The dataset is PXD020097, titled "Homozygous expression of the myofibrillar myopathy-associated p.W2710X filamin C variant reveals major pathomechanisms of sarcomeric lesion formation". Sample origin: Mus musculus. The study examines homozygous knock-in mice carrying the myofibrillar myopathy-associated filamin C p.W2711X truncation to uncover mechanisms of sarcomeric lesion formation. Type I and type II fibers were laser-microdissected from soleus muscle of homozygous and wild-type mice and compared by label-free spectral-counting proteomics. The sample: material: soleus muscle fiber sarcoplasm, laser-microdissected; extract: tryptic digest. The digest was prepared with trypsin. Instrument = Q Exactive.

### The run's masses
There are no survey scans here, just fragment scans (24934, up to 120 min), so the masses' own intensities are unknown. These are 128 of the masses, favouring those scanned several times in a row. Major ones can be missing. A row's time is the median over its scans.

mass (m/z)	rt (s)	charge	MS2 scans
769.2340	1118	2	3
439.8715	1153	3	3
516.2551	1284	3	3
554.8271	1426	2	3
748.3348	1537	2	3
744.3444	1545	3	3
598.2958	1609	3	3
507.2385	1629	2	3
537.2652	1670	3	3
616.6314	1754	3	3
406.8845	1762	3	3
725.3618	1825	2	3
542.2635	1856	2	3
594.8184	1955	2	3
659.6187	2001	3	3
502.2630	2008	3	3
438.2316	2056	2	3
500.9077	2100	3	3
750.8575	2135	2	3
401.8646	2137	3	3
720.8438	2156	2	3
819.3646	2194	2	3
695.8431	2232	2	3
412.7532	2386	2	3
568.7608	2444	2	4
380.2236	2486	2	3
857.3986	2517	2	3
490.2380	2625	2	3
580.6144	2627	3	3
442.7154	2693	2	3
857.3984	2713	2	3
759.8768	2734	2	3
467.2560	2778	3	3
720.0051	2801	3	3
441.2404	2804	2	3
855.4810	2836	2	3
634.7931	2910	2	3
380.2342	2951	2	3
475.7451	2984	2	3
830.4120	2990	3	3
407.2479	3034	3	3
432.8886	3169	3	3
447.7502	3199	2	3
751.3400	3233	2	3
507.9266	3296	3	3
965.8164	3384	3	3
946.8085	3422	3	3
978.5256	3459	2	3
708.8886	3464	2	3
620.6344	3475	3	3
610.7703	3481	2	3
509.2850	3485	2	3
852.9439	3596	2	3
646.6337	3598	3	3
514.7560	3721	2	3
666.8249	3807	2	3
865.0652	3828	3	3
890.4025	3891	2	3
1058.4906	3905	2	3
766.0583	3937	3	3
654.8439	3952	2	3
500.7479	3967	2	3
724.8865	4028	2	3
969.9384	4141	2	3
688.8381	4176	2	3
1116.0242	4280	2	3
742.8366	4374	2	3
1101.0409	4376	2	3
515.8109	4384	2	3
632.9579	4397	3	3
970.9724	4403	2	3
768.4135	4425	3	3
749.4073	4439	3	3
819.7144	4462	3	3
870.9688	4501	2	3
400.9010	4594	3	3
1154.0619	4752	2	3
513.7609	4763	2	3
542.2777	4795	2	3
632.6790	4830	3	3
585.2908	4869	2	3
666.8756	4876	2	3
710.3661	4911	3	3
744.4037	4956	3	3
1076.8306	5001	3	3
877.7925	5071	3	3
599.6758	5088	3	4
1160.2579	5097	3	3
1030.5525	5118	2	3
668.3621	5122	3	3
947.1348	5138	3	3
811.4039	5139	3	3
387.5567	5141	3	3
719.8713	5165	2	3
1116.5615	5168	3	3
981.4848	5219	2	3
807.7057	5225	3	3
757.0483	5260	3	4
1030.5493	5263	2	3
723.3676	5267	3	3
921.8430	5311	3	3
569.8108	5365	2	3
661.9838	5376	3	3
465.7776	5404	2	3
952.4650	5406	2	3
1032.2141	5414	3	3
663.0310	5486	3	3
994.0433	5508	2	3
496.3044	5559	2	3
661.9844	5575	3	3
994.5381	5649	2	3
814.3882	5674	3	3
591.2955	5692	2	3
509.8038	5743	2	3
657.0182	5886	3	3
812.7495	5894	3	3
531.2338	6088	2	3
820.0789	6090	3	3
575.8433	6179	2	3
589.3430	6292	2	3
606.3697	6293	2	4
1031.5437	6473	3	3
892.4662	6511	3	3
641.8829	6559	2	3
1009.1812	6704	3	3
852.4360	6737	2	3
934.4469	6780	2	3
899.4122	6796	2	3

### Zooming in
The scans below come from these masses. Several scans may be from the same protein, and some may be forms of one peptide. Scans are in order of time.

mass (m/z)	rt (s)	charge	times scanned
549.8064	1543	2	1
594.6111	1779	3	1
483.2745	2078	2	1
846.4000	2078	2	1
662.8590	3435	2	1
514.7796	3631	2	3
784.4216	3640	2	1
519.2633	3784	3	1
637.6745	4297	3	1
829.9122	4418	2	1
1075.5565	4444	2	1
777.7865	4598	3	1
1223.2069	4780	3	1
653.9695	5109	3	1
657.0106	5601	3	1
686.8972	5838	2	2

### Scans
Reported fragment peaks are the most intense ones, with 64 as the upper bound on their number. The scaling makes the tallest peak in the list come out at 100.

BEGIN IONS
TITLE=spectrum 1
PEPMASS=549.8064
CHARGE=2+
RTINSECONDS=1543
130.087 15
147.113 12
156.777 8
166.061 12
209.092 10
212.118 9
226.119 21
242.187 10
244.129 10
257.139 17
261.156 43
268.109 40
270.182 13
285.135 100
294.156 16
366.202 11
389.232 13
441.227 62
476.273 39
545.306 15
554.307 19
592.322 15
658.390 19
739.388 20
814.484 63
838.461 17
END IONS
Sequence: FHK[Formyl]IANVNK
ID confidence: high, 90%
Close rivals: n/a
Interpreted peaks: y1-NH3 (130.087); y1 (147.113); internal-K[Formyl]I-CO (242.187); y2-NH3 (244.129); a2 (257.139); y2 (261.156); internal-K[Formyl]I (270.182); b2 (285.135); internal-HK[Formyl] (294.156); b3 (441.227); y8 2+ (476.273); y5 (545.306); b4 (554.307); y6 (658.390); b6 (739.388); y7 (814.484); b7 (838.461)

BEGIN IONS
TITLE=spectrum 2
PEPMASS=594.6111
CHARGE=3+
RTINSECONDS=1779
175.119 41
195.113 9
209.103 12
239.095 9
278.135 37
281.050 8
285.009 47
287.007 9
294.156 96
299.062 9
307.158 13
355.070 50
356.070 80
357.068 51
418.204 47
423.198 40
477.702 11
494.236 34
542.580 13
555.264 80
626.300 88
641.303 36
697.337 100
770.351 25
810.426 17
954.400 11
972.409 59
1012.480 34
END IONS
Sequence: K[Formyl]HEAFESDLAAHQDR
ID confidence: moderate, 80%
Close rivals: [Formyl]-KHEAFESDLAAHQDR (very low, 10%)
Same sequence; the site is what is uncertain.
Interpreted peaks under the best match: y1 (175.119); internal-AH (209.103); y4 2+ (278.135); b2 (294.156); y3 (418.204); b3 (423.198); b8-H2O 2+ (477.702); b4 (494.236); y14 3+ (542.580); y4 (555.264); y5 (626.300); b5 (641.303); y6 (697.337); b6 (770.351); y7 (810.426); b8-H2O (954.400); b8 (972.409); y9 (1012.480)

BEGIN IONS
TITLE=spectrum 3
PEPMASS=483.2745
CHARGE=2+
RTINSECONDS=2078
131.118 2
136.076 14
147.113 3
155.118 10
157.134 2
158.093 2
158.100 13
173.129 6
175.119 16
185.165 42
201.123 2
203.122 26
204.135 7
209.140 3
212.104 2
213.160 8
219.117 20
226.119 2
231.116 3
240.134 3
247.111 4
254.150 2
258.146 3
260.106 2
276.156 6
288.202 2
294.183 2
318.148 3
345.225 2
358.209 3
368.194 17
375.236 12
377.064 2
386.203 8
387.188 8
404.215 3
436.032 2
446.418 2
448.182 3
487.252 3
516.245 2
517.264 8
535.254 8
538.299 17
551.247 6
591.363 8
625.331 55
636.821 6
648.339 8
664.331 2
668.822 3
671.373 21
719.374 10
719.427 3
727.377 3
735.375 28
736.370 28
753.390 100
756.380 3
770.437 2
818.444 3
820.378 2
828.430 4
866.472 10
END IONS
Sequence: VIQSYSIR
ID confidence: very high, 99%
Close rivals: n/a
Interpreted peaks: immonium Y (136.076); y1-NH3 (158.093); internal-SI-CO (173.129); y1 (175.119); a2 (185.165); internal-SI (201.123); b2 (213.160); y2 (288.202); y3-NH3 (358.209); y6-H2O 2+ (368.194); y3 (375.236); y4 (538.299); y5 (625.331); y6-H2O (735.375); y6-NH3 (736.370); y6 (753.390); y7 (866.472)

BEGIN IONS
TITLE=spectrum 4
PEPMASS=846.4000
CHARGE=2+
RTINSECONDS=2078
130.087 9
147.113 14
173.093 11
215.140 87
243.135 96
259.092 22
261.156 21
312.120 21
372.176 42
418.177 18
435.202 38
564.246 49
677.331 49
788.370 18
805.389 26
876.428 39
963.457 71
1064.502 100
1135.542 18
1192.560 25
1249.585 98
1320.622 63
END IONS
Sequence: LEEAGGATSAQVE[Carbamidomethyl]MNK
ID confidence: low, 55%
Close rivals: LEEAGGATSAQVEM[Carbamidomethyl]NK (very low, 20%)
Same sequence; the site is what is uncertain.
Interpreted peaks under the best match: y1-NH3 (130.087); y1 (147.113); internal-AT (173.093); a2 (215.140); b2 (243.135); internal-EE (259.092); y2 (261.156); b3 (372.176); y5 (677.331); y6 (805.389); y7 (876.428); y8 (963.457); y9 (1064.502); y10 (1135.542); y11 (1192.560); y12 (1249.585); y13 (1320.622)

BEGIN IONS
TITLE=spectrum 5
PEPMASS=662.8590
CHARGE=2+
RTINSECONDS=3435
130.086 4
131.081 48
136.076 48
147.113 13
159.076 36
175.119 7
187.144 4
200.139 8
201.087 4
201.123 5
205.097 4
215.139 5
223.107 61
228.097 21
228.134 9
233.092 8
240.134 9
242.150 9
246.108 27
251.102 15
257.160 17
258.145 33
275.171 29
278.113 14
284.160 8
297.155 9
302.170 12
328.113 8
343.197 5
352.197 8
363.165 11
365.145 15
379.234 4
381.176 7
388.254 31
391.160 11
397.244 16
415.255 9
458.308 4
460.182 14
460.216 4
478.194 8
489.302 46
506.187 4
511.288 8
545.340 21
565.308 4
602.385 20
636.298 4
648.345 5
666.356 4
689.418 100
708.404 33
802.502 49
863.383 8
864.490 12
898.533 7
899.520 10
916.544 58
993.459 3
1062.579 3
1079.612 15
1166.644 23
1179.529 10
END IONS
Sequence: SASYNLSLTLQK
ID confidence: very high, 99%
Close rivals: n/a
Interpreted peaks: y1-NH3 (130.086); a2 (131.081); immonium Y (136.076); y1 (147.113); b2 (159.076); internal-LT-CO (187.144); internal-NL-CO (200.139); internal-LS (201.123); internal-LT (215.139); internal-SY-CO (223.107); b3-H2O (228.097); internal-NL (228.134); internal-SY-H2O (233.092); internal-LQ (242.150); b3 (246.108); internal-SY (251.102); y2-H2O (257.160); y2-NH3 (258.145); y2 (275.171); internal-YN (278.113); internal-SLT-H2O (284.160); internal-SLT (302.170); internal-TLQ (343.197); internal-SYN (365.145); y3 (388.254); b4-H2O (391.160); internal-LSLT (415.255); y4 (489.302); b5-NH3 (506.187); y5 (602.385); b6 (636.298); y6 (689.418); y7 (802.502); y8-H2O (898.533); y8-NH3 (899.520); y8 (916.544); y9-NH3 (1062.579); y9 (1079.612); y10 (1166.644)

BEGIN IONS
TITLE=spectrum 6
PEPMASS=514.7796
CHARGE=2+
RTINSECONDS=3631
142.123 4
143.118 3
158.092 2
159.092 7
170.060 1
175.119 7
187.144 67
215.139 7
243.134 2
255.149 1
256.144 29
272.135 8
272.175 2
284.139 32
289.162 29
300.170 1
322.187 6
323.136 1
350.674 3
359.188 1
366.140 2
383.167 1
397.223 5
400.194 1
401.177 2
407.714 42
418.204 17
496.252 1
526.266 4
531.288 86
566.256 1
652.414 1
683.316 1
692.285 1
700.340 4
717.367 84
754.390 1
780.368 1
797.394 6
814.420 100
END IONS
Sequence: TIPWLENR
ID confidence: very high, 99%
Close rivals: n/a
Interpreted peaks: y1-NH3 (158.092); immonium W (159.092); y1 (175.119); a2 (187.144); b2 (215.139); internal-LE (243.134); internal-PW-CO (256.144); y2-NH3 (272.135); internal-WL-CO (272.175); internal-PW (284.139); y2 (289.162); internal-WL (300.170); y5-NH3 2+ (350.674); y5 2+ (359.188); internal-IPW (397.223); y3-H2O (400.194); y3-NH3 (401.177); y6 2+ (407.714); y3 (418.204); internal-PWLE (526.266); y4 (531.288); y5-NH3 (700.340); y5 (717.367); y6-NH3 (797.394); y6 (814.420)

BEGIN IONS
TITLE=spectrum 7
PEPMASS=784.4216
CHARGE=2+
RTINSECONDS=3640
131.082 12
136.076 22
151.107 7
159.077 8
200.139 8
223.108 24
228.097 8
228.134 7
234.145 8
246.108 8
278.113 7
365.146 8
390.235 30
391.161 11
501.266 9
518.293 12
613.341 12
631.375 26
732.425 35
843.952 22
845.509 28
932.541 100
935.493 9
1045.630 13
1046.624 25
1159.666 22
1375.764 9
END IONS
Against scan 5, this peptide measures about 243.13 Da heavier. Recurring here: scan 5's b2 and b3. Shifted by that mass: scan 5's y1 to 390.235 (y3 here), y2 to 518.293 (y4 here), y3 to 631.375 (y5 here), y4 to 732.425 (y6 here), y5 to 845.509 (y7 here).
Sequence: SASYNLSLTLQK[Formyl]SK
ID confidence: high, 90%
Close rivals: n/a
Interpreted peaks: a2 (131.082); immonium Y (136.076); b2 (159.077); internal-NL-CO (200.139); b3-H2O (228.097); internal-NL (228.134); y2 (234.145); b3 (246.108); internal-YN (278.113); internal-SYN (365.146); y3 (390.235); b4-H2O (391.161); y4-NH3 (501.266); y4 (518.293); y5 (631.375); y6 (732.425); y7 (845.509); y8 (932.541); y9 (1045.630); y10 (1159.666)

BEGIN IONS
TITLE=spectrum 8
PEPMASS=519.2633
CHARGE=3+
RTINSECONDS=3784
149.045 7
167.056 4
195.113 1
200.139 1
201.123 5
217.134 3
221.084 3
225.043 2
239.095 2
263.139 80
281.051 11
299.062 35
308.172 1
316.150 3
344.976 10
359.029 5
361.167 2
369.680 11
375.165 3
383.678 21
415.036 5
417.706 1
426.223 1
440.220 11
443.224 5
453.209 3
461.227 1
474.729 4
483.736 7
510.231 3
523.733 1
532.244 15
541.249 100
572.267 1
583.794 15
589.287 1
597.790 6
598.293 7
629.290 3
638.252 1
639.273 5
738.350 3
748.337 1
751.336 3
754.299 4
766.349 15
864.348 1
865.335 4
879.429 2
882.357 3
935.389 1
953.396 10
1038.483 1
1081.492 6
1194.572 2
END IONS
Sequence: KAQDEGHLSDIVPF
ID confidence: very high, 99%
Close rivals: n/a
Interpreted peaks: b2 (200.139); internal-LS (201.123); y2 (263.139); internal-GHL (308.172); internal-LSD (316.150); b7-NH3 2+ (375.165); b7 2+ (383.678); b8 2+ (440.220); b4 (443.224); internal-HLSD (453.209); b9-H2O 2+ (474.729); b9 2+ (483.736); b10-H2O 2+ (532.244); b10 2+ (541.249); b5 (572.267); b11 2+ (597.790); b11 2+ isotope (598.293); b6 (629.290); a7 (738.350); b7-H2O (748.337); b7 (766.349); b8 (879.429); b10 (1081.492); b11 (1194.572)

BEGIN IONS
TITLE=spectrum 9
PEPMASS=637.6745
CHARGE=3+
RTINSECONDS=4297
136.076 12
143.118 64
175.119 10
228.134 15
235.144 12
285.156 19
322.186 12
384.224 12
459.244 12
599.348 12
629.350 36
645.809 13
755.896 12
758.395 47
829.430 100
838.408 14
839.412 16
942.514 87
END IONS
Sequence: [Carbamidomethyl]-IGGVQQDTILAEGLHFR
ID confidence: moderate, 70%
Close rivals: n/a
Interpreted peaks: a1 (143.118); y1 (175.119); b2 (228.134); b3 (285.156); y2 (322.186); b4 (384.224); y3 (459.244); y5 (629.350); y6 (758.395); y7 (829.430); b8-H2O (838.408); y8 (942.514)

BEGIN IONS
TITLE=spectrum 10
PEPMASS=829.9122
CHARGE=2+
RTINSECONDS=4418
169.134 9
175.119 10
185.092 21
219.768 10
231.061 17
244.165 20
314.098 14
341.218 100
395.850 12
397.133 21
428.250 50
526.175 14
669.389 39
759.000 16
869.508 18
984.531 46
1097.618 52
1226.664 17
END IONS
Sequence: DDTTELDSLGLASPPK
ID confidence: very high, 99%
Close rivals: n/a
Interpreted peaks: internal-SP (185.092); b2 (231.061); y2 (244.165); b3-H2O (314.098); y3 (341.218); y4 (428.250); y7 (669.389); y9 (869.508); y10 (984.531); y11 (1097.618); y12 (1226.664)

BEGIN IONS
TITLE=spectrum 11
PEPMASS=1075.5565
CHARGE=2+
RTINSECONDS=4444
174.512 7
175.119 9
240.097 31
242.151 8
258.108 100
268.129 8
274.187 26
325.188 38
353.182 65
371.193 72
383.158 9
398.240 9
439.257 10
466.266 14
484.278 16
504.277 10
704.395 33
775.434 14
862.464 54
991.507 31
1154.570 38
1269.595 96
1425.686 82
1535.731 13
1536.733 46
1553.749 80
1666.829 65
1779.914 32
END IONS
Sequence: EQILLQK[Formyl]DYESASLTEVR
ID confidence: high, 90%
Close rivals: n/a
Interpreted peaks: y1 (175.119); b2-H2O (240.097); internal-QI (242.151); b2 (258.108); y2 (274.187); b3-H2O (353.182); b3 (371.193); internal-LQK[Formyl] (398.240); b4-H2O (466.266); b4 (484.278); y4 (504.277); y6 (704.395); y7 (775.434); y8 (862.464); y9 (991.507); y10 (1154.570); y11 (1269.595); y12 (1425.686); y13-H2O (1535.731); y13-NH3 (1536.733); y13 (1553.749); y14 (1666.829); y15 (1779.914)

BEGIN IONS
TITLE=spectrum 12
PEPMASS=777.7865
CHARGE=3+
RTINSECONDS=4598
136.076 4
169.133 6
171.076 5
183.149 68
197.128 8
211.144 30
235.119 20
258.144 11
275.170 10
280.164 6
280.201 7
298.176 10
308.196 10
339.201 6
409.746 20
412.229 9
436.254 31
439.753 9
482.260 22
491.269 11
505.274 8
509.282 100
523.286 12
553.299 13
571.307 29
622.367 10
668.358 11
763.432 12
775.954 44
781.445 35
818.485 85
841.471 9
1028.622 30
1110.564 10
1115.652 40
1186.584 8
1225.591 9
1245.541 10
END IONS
Sequence: PIPISTTAPPIQSPLPVIPHQK
ID confidence: high, 90%
Close rivals: n/a
Interpreted peaks: internal-PV-CO (169.133); a2 (183.149); internal-PV (197.128); b2 (211.144); internal-PH (235.119); y2-NH3 (258.144); y2 (275.170); internal-PIS-H2O (280.164); a3 (280.201); internal-PIS (298.176); b3 (308.196); internal-PIQ (339.201); y7 2+ (409.746); y3 (412.229); internal-PPIQ (436.254); y4-H2O (491.269); y4 (509.282); internal-PPIQS (523.286); internal-PISTTA (571.307); y5 (622.367); b8-H2O (763.432); y14 2+ (775.954); b8 (781.445); y7 (818.485); y9 (1028.622); y10 (1115.652)

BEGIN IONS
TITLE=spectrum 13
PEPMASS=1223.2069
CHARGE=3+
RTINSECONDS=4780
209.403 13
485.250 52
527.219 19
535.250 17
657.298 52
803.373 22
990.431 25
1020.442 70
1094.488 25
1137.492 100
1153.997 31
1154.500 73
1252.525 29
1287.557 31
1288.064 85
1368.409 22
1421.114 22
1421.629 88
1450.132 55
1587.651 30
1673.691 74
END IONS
Sequence: GSQGSQGPAGPP[Oxidation]GPP[Oxidation]GPP[Oxidation]GPP[Oxidation]GVSGGGYDFGFEGDFYR
ID confidence: very low, 30%
Close rivals: n/a
Interpreted peaks: y3 (485.250); b6-H2O (527.219); internal-PP[Oxidation]GPP[Oxidation]G (535.250); y5 (657.298); y8 (990.431); y19 2+ (1020.442); b13 (1094.488); y9 (1137.492); y22 2+ (1153.997); y22 2+ isotope (1154.500); y10 (1252.525); y25 2+ (1287.557); y25 2+ isotope (1288.064); y28 2+ (1421.114); y15 (1673.691)

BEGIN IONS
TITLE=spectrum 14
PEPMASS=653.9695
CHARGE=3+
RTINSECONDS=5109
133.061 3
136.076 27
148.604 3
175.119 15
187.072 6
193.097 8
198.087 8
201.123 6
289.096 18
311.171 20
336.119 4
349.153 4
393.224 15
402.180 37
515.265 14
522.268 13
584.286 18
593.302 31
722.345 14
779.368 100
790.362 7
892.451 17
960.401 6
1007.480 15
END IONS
Sequence: [Carbamidomethyl]-AC[Carbamidomethyl]LISMGYDLGEAEFAR
ID confidence: high, 90%
Close rivals: n/a
Interpreted peaks: immonium Y (136.076); y1 (175.119); internal-GE (187.072); internal-IS (201.123); b2 (289.096); internal-GYD (336.119); y3 (393.224); b3 (402.180); b4 (515.265); y4 (522.268); b5-H2O (584.286); y5 (593.302); y6 (722.345); y7 (779.368); b7 (790.362); y8 (892.451); y9 (1007.480)

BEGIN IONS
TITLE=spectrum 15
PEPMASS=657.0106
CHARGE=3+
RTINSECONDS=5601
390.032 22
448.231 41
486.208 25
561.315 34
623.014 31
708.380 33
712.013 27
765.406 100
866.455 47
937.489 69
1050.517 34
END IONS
Sequence: LSTAQSTVLMATGFIWSR
ID confidence: high, 90%
Close rivals: n/a
Interpreted peaks: y3 (448.231); y4 (561.315); y5 (708.380); y6 (765.406); y7 (866.455); y8 (937.489); y9-H2O (1050.517)

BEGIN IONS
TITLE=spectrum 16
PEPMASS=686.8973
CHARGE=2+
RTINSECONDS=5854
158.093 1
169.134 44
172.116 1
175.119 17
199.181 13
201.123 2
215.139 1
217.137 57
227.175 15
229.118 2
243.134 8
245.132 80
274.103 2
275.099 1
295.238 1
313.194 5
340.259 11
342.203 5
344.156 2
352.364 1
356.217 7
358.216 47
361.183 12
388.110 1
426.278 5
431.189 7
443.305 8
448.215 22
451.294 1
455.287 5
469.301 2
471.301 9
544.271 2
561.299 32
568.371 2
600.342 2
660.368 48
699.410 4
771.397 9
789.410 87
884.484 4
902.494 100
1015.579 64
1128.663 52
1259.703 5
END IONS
Sequence: LMLLLEVISGER
ID confidence: very high, 99%
Close rivals: n/a
Interpreted peaks: y1-NH3 (158.093); y1 (175.119); internal-LL-CO (199.181); internal-IS (201.123); internal-LE-CO (215.139); a2 (217.137); internal-LL (227.175); internal-EV (229.118); internal-LE (243.134); b2 (245.132); internal-SGE (274.103); internal-LLL (340.259); internal-LEV (342.203); y3-NH3 (344.156); internal-LLE (356.217); b3 (358.216); y3 (361.183); y4-NH3 (431.189); a4 (443.305); y4 (448.215); internal-LLEV (455.287); internal-LLLE (469.301); b4 (471.301); y5-NH3 (544.271); y5 (561.299); y6 (660.368); y7-H2O (771.397); y7 (789.410); y8-H2O (884.484); y8 (902.494); y9 (1015.579); y10 (1128.663); y11 (1259.703)

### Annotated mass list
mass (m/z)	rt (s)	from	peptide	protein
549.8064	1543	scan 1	FHK[Formyl]IANVNK	Actn2 (or a close relative)
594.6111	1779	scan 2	K[Formyl]HEAFESDLAAHQDR (site uncertain)	Actn2 (or a close relative)
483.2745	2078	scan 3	VIQSYSIR	Actn2
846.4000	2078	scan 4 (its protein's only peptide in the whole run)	LEEAGGATSAQVE[Carbamidomethyl]MNK (uncertain)	Myh8, if the peptide is right (rests on one peptide)
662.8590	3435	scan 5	SASYNLSLTLQK	Ldb3
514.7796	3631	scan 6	TIPWLENR	Actn2 (or a close relative)
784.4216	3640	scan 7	SASYNLSLTLQK[Formyl]SK	Ldb3
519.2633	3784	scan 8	KAQDEGHLSDIVPF	Hadhb
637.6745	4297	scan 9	[Carbamidomethyl]-IGGVQQDTILAEGLHFR (uncertain)	Phb2, if the peptide is right
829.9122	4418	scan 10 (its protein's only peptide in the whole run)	DDTTELDSLGLASPPK	Predicted gene, 56451 (A0A338P6I9) (rests on one peptide)
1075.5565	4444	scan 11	EQILLQK[Formyl]DYESASLTEVR	Actn2
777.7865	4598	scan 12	PIPISTTAPPIQSPLPVIPHQK	Ldb3
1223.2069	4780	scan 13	GSQGSQGPAGPP[Oxidation]GPP[Oxidation]GPP[Oxidation]GPP[Oxidation]GVSGGGYDFGFEGDFYR (only a guess)	Col1a2, if the peptide is right
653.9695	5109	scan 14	[Carbamidomethyl]-AC[Carbamidomethyl]LISMGYDLGEAEFAR	Actn2
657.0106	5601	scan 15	LSTAQSTVLMATGFIWSR	Mpc2
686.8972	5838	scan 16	LMLLLEVISGER	Actn2 (or a close relative)

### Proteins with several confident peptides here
- Scans 1, 2, 3, 6, 11, 14 and 16: 7 peptides of Alpha-actinin-2 (Actn2, Q9JI91). These scans cover residues 72-83, 94-102, 300-307, 421-438, 443-457, 585-592 and 780-796 of its 894 residues. 4 of the peptides could also come from a close relative.
- Scans 5, 7 and 12: 3 peptides of LIM domain-binding protein 3 (Ldb3, Q9JKS4). These scans cover residues 71-84 and 86-107 of its 723 residues.